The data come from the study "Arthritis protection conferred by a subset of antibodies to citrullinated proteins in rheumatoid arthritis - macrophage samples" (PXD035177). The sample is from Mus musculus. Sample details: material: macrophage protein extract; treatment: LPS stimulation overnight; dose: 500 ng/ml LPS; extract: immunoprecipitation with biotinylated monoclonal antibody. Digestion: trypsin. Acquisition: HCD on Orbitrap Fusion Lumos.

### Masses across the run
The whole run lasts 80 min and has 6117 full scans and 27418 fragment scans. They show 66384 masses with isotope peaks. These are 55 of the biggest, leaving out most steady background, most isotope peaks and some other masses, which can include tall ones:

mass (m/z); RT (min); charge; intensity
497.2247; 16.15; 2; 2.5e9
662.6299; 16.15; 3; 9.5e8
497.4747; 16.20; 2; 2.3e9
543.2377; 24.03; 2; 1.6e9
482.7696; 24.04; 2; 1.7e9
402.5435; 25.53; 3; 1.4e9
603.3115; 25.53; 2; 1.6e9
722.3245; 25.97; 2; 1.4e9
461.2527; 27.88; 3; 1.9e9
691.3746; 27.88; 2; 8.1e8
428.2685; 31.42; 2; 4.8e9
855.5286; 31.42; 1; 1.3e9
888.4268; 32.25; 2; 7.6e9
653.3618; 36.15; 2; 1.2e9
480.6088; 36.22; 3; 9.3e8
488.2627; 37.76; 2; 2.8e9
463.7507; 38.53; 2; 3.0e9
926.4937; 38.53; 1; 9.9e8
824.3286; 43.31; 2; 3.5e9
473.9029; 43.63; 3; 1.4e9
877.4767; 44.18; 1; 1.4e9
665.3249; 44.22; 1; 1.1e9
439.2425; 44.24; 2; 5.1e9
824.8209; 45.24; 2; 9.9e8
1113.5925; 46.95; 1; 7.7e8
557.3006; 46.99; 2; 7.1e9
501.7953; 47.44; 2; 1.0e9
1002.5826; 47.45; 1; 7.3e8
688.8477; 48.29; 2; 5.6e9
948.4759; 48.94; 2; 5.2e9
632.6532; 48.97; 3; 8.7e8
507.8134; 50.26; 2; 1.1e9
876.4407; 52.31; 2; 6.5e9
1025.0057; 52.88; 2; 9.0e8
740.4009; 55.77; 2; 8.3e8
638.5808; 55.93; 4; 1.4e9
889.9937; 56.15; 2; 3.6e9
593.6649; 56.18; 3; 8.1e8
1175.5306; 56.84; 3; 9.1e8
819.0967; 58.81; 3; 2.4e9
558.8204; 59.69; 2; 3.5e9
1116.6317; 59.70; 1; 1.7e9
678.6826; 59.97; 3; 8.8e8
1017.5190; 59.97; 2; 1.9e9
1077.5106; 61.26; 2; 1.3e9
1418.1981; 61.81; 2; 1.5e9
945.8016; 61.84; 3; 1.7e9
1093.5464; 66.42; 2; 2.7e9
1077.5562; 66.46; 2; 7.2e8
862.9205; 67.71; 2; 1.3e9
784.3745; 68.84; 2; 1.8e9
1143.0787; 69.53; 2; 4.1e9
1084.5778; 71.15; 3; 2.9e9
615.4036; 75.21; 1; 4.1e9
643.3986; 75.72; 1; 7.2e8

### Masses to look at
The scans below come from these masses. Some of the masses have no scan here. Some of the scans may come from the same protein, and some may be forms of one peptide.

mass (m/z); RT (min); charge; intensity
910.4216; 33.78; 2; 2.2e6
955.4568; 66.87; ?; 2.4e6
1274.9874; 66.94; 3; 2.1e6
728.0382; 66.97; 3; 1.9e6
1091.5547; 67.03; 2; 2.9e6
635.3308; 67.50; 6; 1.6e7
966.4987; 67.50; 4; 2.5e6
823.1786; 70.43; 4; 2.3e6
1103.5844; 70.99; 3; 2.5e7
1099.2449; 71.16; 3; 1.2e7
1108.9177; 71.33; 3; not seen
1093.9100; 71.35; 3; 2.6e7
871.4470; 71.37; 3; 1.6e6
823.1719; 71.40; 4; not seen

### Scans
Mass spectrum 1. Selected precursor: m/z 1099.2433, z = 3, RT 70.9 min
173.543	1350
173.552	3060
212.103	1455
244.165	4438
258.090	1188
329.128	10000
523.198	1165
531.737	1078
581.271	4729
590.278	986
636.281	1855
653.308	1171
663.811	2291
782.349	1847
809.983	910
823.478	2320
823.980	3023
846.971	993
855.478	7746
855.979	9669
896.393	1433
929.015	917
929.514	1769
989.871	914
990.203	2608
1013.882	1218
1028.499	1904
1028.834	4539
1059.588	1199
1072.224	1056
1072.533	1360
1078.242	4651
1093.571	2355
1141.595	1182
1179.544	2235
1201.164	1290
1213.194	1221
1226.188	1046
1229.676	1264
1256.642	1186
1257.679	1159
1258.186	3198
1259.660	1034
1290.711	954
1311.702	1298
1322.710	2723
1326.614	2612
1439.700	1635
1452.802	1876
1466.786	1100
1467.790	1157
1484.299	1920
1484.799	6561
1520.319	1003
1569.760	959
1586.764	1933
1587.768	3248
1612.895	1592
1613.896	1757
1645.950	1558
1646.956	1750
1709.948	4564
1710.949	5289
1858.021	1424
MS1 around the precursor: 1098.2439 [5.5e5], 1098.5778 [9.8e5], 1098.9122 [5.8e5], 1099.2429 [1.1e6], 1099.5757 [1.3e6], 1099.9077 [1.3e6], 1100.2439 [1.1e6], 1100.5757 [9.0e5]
Peak labels:
244.165 y2 +PK
1612.895 y14
1709.948 y15 +P
855.478 y15++
929.015 y16++ +F
1257.679 y23++
1484.299 y27++
989.871 y27+++
258.090 b2 +C[+57.0215]P
329.128 b3 +A
653.308 b6 +PNL
782.349 b7 +E
896.393 b9 +GG
1179.544 b12 +PSV
1326.614 b13 +F
1439.700 b14 +I
1586.764 b15 +F
1645.950 y15-CH4SO
823.478 y15-CH4SO++
846.971 y15-NH3++
523.198 b5-NH3
636.281 b6-NH3
1093.571 prec-NH3+++
212.103 internal-GGP
823.980 y15-CH4SO++ M+1
855.979 y15++ M+1
929.514 y16++ M+1
990.203 y27+++ M+1
1258.186 y23++ M+1
1484.799 y27++ M+1
1587.768 b15 M+1
1613.896 y14 M+1
1646.956 y15-CH4SO M+1
1710.949 y15 M+1
Match: C[+57.0215]PAPNLEGGPSVFIFPPNIKDVLM[+15.9949]IS[+27.9949]LTPK
Match probability: 20%
Other possibilities: C[+57.0215]PAPNLEGGPSVFIFPPNIKDVLM[+15.9949]ISLT[+27.9949]PK 10%
These differ only in where the modification sits.

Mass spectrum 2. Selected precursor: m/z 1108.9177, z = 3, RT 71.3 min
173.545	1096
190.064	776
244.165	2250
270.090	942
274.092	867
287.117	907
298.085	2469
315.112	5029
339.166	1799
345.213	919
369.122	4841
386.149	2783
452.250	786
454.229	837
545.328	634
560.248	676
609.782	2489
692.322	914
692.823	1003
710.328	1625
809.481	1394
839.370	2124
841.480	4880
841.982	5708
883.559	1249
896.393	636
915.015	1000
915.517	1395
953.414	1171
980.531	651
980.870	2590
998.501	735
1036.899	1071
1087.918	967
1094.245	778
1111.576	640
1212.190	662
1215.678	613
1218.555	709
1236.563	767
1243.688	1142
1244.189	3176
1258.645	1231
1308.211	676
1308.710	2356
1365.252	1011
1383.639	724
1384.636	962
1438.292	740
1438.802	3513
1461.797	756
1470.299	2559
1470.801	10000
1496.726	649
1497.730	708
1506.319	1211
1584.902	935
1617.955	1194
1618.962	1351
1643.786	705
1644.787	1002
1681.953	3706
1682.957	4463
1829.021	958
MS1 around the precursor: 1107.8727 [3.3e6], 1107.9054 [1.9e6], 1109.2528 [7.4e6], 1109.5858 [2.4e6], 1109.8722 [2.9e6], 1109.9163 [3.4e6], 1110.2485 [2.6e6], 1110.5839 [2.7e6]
Peak labels:
244.165 y2 +PK
345.213 y3 +T
545.328 y5 +SL
1584.902 y14
1681.953 y15 +P
841.480 y15++
1829.021 y16 +F
915.015 y16++
1243.688 y23++
1308.211 y24++ +E
1470.299 y27++ +PNL
980.531 y27+++
315.112 b2 +[+57.0215]-C[+57.0215]P
386.149 b3 +A
710.328 b6 +PNL
839.370 b7 +E
896.393 b8 +G
953.414 b9 +G
1236.563 b12 +PSV
1383.639 b13 +F
1496.726 b14 +I
1643.786 b15 +F
1617.955 y15-CH4SO
809.481 y15-CH4SO++
1438.292 y27-CH4SO++
1461.797 y27-NH3++
692.322 b6-H2O
1218.555 b12-H2O
190.064 a1
287.117 a2
454.229 internal-PNLE
841.982 y15++ M+1
915.517 y16++ M+1
1244.189 y23++ M+1
1384.636 b13 M+1
1497.730 b14 M+1
1618.962 y15-CH4SO M+1
1644.787 b15 M+1
1682.957 y15 M+1
Match: [+57.0215]-C[+57.0215]PAPNLEGGPSVFIFPPNIKDVLM[+15.9949]ISLTPK
Match probability: 35%
Other possibilities: none

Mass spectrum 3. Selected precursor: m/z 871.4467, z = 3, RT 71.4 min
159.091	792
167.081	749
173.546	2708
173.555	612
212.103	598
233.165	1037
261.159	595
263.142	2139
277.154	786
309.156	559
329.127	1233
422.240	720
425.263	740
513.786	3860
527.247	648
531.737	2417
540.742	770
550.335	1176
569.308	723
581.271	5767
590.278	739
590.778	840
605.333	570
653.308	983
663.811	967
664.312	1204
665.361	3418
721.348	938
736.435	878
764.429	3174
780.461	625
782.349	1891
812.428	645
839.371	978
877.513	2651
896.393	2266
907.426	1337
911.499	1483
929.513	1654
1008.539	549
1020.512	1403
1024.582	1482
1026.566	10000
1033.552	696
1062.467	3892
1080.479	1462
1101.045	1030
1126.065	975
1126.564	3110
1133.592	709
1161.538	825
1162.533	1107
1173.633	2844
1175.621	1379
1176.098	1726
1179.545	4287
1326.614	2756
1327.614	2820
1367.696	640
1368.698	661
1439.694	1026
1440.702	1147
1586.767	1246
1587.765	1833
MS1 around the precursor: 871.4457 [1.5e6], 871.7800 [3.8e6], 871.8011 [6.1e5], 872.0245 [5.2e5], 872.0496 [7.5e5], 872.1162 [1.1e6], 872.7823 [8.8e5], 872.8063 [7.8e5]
Peak labels:
263.142 y2 +LM
605.333 y5 +KDV
929.513 y8 +PNI
1026.566 y9 +P
513.786 y9++
1173.633 y10 +F
329.127 b3 +C[+57.0215]PA
653.308 b6 +PNL
782.349 b7 +E
839.371 b8 +G
896.393 b9 +G
1080.479 b11 +PS
1179.545 b12 +V
1326.614 b13 +F
1439.694 b14 +I
1586.767 b15 +F
1126.065 b21++
911.499 y8-H2O
1133.592 y21-H2O++
1062.467 b11-H2O
1161.538 b12-H2O
212.103 internal-PN
233.165 internal-FI-CO
261.159 internal-FI
309.156 internal-PPN
422.240 internal-PPNI
550.335 internal-PPNIK
665.361 internal-PPNIKD
1162.533 b12-H2O M+1
1327.614 b13 M+1
1440.702 b14 M+1
1587.765 b15 M+1
Match: C[+57.0215]PAPNLEGGPSVFIFPPNIKDVLM
Match probability: 90%
Other possibilities: PC[+57.0215]APNLEGGPSVFIFPPNIKDVLM 10%
The peaks leave doubt about the order of one residue pair.

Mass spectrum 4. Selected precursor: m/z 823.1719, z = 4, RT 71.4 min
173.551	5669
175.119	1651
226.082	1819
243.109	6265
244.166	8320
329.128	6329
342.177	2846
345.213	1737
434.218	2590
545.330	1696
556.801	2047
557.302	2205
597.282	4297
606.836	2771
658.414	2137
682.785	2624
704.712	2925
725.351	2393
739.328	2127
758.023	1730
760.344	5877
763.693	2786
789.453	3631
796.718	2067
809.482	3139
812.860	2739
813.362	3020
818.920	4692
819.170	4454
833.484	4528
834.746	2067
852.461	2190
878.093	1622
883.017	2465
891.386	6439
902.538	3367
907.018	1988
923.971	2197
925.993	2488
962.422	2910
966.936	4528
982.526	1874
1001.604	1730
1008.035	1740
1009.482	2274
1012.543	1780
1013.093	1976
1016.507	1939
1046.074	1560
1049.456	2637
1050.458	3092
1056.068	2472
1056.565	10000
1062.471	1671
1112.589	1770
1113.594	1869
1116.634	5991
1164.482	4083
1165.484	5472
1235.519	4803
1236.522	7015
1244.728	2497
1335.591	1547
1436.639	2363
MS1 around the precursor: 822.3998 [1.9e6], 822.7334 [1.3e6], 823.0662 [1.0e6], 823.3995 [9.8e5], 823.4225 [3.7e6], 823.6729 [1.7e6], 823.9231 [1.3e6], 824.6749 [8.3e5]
Peak labels: none
Match: unknown

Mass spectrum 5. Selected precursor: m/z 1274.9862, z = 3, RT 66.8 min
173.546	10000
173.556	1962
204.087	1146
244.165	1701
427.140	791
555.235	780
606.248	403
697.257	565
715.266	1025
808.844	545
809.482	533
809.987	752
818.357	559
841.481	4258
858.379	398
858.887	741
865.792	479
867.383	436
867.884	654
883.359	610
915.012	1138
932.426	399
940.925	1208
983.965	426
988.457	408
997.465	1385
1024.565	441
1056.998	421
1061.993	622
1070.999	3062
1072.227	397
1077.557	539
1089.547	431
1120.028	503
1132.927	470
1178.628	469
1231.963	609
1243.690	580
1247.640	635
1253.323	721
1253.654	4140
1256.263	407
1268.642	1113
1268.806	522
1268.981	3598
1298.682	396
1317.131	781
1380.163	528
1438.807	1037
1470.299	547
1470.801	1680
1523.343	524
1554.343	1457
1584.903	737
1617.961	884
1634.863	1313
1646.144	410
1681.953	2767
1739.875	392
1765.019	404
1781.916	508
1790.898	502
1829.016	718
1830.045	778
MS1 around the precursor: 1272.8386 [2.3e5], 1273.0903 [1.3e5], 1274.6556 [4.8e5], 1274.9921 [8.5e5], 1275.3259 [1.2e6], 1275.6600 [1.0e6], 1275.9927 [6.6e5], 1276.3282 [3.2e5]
Peak labels:
244.165 y2 +PK
1584.903 y14
1681.953 y15 +P
841.481 y15++
1829.016 y16 +F
915.012 y16++
1243.690 y23++
1470.299 y27++
1554.343 y29++ +PA
427.140 b3 +EC[+57.0215]H
555.235 b4 +K
715.266 b5 +C[+57.0215]
883.359 b7 +PA
867.383 b16++
940.925 b17++ +F
997.465 b18++ +I
1070.999 b19++ +F
1617.961 y15-CH4SO
809.482 y15-CH4SO++
1765.019 y16-CH4SO
697.257 b5-H2O
808.844 b15-H2O++
858.379 b16-H2O++
988.457 b18-H2O++
1061.993 b19-H2O++
1253.323 prec-CH4SO+++
1268.642 prec-H2O+++
1268.981 prec-NH3+++
809.987 y15-CH4SO++ M+1
858.887 b16-H2O++ M+1
867.884 b16++ M+1
1253.654 prec-CH4SO+++ M+1
1470.801 y27++ M+1
Match: EC[+57.0215]HKC[+57.0215]PAPNLEGGPSVFIFPPNIKDVLM[+15.9949]ISLTPK selected as M+1
Match probability: 90%
Other possibilities: none

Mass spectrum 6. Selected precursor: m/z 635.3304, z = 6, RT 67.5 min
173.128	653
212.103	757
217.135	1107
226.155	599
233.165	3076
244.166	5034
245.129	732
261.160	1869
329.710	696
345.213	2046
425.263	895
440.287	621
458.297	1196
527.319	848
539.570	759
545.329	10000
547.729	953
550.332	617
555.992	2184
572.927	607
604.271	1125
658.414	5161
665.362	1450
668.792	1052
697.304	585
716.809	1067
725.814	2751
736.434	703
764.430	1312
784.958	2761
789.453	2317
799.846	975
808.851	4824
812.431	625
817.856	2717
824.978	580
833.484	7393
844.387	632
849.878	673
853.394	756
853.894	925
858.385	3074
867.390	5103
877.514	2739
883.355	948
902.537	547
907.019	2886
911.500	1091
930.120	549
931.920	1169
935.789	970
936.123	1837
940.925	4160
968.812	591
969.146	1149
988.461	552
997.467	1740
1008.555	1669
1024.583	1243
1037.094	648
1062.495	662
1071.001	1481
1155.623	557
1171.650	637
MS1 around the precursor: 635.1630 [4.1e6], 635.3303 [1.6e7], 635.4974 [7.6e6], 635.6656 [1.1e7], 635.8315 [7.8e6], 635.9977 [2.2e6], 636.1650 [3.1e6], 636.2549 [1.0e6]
Peak labels:
244.166 y2 +PK
345.213 y3 +T
458.297 y4 +L
545.329 y5 +S
658.414 y6 +I
329.710 y6++
789.453 y7 +M
902.537 y8 +L
736.434 y13++
784.958 y14++ +P
833.484 y15++ +P
555.992 y15+++
907.019 y16++ +F
1037.094 y18++ +FI
883.355 b7
547.729 b9++ +PN
604.271 b10++ +L
668.792 b11++ +E
697.304 b12++ +G
725.814 b13++ +G
817.856 b15++ +PS
867.390 b16++ +V
940.925 b17++ +F
997.467 b18++ +I
1071.001 b19++ +F
935.789 b25+++
968.812 b26+++ +V
226.155 y2-H2O
440.287 y4-H2O
527.319 y5-H2O
824.978 y15-NH3++
716.809 b13-H2O++
808.851 b15-H2O++
858.385 b16-H2O++
931.920 b17-H2O++
988.461 b18-H2O++
1062.495 b19-NH3++
212.103 internal-PN
217.135 internal-FP-CO
233.165 internal-FI-CO
245.129 internal-FP
261.160 internal-FI
550.332 internal-PPNIK
665.362 internal-PPNIKD
936.123 b25+++ M+1
969.146 b26+++ M+1
Match: EC[+57.0215]HKC[+57.0215]PAPNLEGGPSVFIFPPNIKDVLMISLTPK selected as M+1
Match probability: 99%
Other possibilities: none

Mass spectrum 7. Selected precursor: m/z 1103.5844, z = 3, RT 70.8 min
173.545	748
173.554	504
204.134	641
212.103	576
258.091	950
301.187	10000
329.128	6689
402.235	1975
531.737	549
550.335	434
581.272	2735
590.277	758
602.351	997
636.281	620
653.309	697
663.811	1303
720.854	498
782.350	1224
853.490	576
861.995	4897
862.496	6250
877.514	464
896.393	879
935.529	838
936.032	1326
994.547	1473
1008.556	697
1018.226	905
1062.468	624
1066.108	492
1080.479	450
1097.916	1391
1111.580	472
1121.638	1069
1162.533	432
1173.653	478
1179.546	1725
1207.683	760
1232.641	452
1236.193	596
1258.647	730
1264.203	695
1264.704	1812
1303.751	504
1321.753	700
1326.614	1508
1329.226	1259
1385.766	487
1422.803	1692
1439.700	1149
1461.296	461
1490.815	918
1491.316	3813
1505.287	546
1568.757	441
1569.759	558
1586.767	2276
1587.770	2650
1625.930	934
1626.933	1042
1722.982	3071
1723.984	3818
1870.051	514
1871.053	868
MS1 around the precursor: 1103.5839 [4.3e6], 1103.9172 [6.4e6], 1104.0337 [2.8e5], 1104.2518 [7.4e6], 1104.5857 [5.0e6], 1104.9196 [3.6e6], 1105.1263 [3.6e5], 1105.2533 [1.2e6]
Peak labels: none
Match: no confident match

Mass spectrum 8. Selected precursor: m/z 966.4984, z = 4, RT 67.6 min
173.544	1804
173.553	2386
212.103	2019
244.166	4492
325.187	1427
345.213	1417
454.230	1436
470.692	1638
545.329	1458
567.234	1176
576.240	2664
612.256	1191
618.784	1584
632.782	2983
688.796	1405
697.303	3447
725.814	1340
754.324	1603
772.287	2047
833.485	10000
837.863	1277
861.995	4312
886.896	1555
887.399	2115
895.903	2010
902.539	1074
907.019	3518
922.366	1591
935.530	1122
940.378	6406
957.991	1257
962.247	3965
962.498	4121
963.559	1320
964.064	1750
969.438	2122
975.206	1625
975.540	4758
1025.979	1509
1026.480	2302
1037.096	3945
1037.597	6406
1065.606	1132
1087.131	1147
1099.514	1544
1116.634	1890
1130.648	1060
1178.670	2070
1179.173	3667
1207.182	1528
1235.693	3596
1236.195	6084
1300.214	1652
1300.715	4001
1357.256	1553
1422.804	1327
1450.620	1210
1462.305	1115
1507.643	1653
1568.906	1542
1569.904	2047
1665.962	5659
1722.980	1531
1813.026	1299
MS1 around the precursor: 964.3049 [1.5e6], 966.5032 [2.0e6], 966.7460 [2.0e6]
Peak labels:
244.166 y2 +PK
345.213 y3 +T
545.329 y5 +SL
902.539 y8 +LMI
1116.634 y10 +DV
1568.906 y14
1665.962 y15 +P
833.485 y15++
1813.026 y16 +F
907.019 y16++
963.559 y17++ +I
1037.096 y18++ +F
1178.670 y21++ +PSV
1207.182 y22++ +G
1235.693 y23++ +G
1300.214 y24++ +E
1462.305 y27++ +PNL
975.206 y27+++
612.256 b4
772.287 b5 +C[+57.0215]
940.378 b7 +PA
470.692 b7++
576.240 b9++ +PN
632.782 b10++ +L
697.303 b11++ +E
1450.620 b12 +G
725.814 b12++
1507.643 b13 +G
754.324 b13++
895.903 b16++ +PSV
969.438 b17++ +F
1025.979 b18++ +I
1099.514 b19++ +F
922.366 b7-H2O
567.234 b9-H2O++
688.796 b11-NH3++
886.896 b16-H2O++
962.247 prec-NH3++++
212.103 internal-PN
325.187 internal-PNL
454.230 internal-PNLE
887.399 b16-H2O++ M+1
962.498 prec-NH3++++ M+1
964.064 y17++ M+1
975.540 y27+++ M+1
1026.480 b18++ M+1
1037.597 y18++ M+1
1179.173 y21++ M+1
1236.195 y23++ M+1
1300.715 y24++ M+1
1569.904 y14 M+1
Match: EC[+57.0215]HK[+57.0215]C[+57.0215]PAPNLEGGPSVFIFPPNIKDVLMISLTPK
Match probability: 35%
Other possibilities: EC[+57.0215]H[+57.0215]KC[+57.0215]PAPNLEGGPSVFIFPPNIKDVLMISLTPK 25%; E[+57.0215]C[+57.0215]HKC[+57.0215]PAPNLEGGPSVFIFPPNIKDVLMISLTPK 5%; [+57.0215]-EC[+57.0215]HKC[+57.0215]PAPNLEGGPSVFIFPPNIKDVLMISLTPK 5%
These differ only in where the modification sits.

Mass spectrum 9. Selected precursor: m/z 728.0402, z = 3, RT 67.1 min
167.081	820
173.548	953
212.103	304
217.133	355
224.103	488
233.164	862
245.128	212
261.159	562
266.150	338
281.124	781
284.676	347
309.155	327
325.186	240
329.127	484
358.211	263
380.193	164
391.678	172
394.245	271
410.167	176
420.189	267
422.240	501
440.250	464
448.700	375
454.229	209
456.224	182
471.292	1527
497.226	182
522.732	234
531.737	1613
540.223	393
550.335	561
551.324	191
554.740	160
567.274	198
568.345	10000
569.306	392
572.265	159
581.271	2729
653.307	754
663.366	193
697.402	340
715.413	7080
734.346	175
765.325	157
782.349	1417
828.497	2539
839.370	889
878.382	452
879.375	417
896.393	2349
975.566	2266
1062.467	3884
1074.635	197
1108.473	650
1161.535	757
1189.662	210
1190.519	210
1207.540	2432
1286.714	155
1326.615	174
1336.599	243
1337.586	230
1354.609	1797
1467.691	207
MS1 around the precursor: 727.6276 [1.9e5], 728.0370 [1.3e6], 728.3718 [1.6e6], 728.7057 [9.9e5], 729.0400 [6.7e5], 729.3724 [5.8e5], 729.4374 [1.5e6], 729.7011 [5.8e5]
Compared with scan 3, the neutral mass is about 430.22 Da lighter. Shared peaks include scan 3's b3, b6, b7, b8 and b9.
Peak labels:
471.292 y4
568.345 y5 +P
284.676 y5++
715.413 y6 +F
358.211 y6++
828.497 y7 +I
975.566 y8 +F
1074.635 y9 +V
1189.662 y10 +S[+27.9949]
1286.714 y11 +P
329.127 b3 +C[+57.0215]PA
540.223 b5 +PN
653.307 b6 +L
782.349 b7 +E
839.370 b8 +G
896.393 b9 +G
1108.473 b11 +PS[+27.9949]
1207.540 b12 +V
1354.609 b13 +F
1467.691 b14 +I
551.324 y5-NH3
663.366 y12-H2O++
765.325 b7-NH3
878.382 b9-H2O
1190.519 b12-NH3
1336.599 b13-H2O
1337.586 b13-NH3
1326.615 a13
212.103 internal-PN
217.133 internal-FP-CO
233.164 internal-FI-CO
245.128 internal-FP
261.159 internal-FI
266.150 internal-PAP
309.155 internal-PPN
325.186 internal-PNL
380.193 internal-PAPN
422.240 internal-PPNI
454.229 internal-PNLE
456.224 internal-FPPN
Match: C[+57.0215]PAPNLEGGPS[+27.9949]VFIFPPNIK
Match probability: 85%
Other possibilities: none

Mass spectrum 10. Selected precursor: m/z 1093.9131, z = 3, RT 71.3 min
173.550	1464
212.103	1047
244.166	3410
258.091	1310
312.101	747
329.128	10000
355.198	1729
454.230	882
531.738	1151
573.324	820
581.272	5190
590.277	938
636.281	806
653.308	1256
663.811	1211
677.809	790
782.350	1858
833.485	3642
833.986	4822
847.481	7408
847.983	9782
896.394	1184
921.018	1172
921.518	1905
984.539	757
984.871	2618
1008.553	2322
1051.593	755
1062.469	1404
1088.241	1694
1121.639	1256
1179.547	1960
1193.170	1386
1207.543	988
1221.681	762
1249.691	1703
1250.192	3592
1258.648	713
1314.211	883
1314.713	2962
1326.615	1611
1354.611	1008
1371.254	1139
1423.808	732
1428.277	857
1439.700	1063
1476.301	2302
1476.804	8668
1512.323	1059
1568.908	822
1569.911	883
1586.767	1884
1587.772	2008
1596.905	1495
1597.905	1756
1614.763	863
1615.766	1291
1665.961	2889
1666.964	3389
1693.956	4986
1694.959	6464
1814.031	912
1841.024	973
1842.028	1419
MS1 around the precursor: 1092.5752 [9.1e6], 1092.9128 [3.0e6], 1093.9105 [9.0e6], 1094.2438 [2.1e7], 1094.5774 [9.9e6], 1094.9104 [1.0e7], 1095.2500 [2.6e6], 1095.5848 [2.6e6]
Peak labels:
244.166 y2 +PK
573.324 y5 +SLT[+27.9949]
1596.905 y14
1693.956 y15 +P
847.481 y15++
1841.024 y16 +F
921.018 y16++
1249.691 y23++
1314.211 y24++ +E
1476.301 y27++ +PNL
984.539 y27+++
258.091 b2 +C[+57.0215]P
329.128 b3 +A
653.308 b6 +PNL
782.350 b7 +E
896.394 b9 +GG
1179.547 b12 +PSV
1326.615 b13 +F
1439.700 b14 +I
1586.767 b15 +F
355.198 y3-H2O
636.281 b6-NH3
1062.469 b11-H2O
1088.241 prec-NH3+++
212.103 internal-GGP
454.230 internal-PNLE
847.983 y15++ M+1
921.518 y16++ M+1
1250.192 y23++ M+1
1587.772 b15 M+1
1597.905 y14 M+1
1694.959 y15 M+1
1842.028 y16 M+1
Match: C[+57.0215]PAPNLEGGPSVFIFPPNIKDVLMISLT[+27.9949]PK
Match probability: 30%
Other possibilities: C[+57.0215]PAPNLEGGPSVFIFPPNIKDVLMIS[+27.9949]LTPK 10%
These differ only in where the modification sits.

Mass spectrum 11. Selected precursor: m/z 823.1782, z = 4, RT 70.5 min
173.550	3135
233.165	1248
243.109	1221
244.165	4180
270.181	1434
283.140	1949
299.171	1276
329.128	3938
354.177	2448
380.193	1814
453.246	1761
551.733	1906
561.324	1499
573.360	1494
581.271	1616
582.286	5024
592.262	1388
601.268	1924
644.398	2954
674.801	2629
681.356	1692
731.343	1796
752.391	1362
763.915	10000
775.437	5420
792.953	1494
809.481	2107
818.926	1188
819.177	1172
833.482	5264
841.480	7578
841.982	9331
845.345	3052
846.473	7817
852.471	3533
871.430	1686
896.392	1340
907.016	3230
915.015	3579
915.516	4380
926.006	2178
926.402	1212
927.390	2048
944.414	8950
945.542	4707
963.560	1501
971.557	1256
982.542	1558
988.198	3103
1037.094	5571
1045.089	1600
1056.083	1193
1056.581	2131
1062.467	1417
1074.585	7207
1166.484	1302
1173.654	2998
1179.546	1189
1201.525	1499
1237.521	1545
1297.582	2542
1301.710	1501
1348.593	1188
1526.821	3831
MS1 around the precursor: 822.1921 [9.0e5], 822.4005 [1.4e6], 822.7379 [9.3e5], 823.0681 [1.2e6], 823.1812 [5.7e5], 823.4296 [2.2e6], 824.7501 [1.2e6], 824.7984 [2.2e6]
Peak labels:
244.165 y2 +PK
792.953 y14++
841.480 y15++ +P
561.324 y15+++
915.015 y16++ +F
971.557 y17++ +I
1045.089 y18++ +F
329.128 b3 +C[+57.0215]PA
1201.525 b12
1348.593 b13 +F
809.481 y15-CH4SO++
818.926 prec-NH3++++
819.177 prec-NH3++++ M+1
841.982 y15++ M+1
915.516 y16++ M+1
Match: C[+57.0215]PAPNLEGGPSVFIFPPNIKDVLM[+15.9949]ISLTPK with a sodium ion in place of a proton (+21.982 Da); the site is not settled
Match probability: 40%
Other possibilities: none

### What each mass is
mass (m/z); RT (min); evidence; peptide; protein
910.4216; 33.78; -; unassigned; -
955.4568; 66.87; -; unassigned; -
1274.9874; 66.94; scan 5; EC[+57.0215]HKC[+57.0215]PAPNLEGGPSVFIFPPNIKDVLM[+15.9949]ISLTPK selected as M+1; Ighg2b
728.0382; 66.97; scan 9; C[+57.0215]PAPNLEGGPS[+27.9949]VFIFPPNIK; Ighg2b
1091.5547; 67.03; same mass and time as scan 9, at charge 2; C[+57.0215]PAPNLEGGPS[+27.9949]VFIFPPNIK; Ighg2b
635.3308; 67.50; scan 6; EC[+57.0215]HKC[+57.0215]PAPNLEGGPSVFIFPPNIKDVLMISLTPK selected as M+1; Ighg2b
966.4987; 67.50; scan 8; EC[+57.0215]HK[+57.0215]C[+57.0215]PAPNLEGGPSVFIFPPNIKDVLMISLTPK (only a guess); Ighg2b, if the peptide is right
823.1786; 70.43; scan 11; C[+57.0215]PAPNLEGGPSVFIFPPNIKDVLM[+15.9949]ISLTPK with a sodium ion in place of a proton (+21.982 Da); the site is not settled (only a guess); Ighg2b, if the peptide is right
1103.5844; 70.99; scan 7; unassigned; -
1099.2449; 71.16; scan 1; C[+57.0215]PAPNLEGGPSVFIFPPNIKDVLM[+15.9949]IS[+27.9949]LTPK (only a guess); Ighg2b, if the peptide is right
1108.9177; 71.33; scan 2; [+57.0215]-C[+57.0215]PAPNLEGGPSVFIFPPNIKDVLM[+15.9949]ISLTPK (only a guess); Ighg2b, if the peptide is right
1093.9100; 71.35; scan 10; C[+57.0215]PAPNLEGGPSVFIFPPNIKDVLMISLT[+27.9949]PK (only a guess); Ighg2b, if the peptide is right
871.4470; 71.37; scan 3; C[+57.0215]PAPNLEGGPSVFIFPPNIKDVLM; Ighg2b
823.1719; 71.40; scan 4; unassigned; -

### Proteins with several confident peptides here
- Scans 3, 5, 6 and 9: 3 peptides of Immunoglobulin heavy constant gamma 2B (Ighg2b, P01867). These scans cover residues 113-146 of its 404 residues. Scans 1, 2, 8, 10 and 11 may belong here too.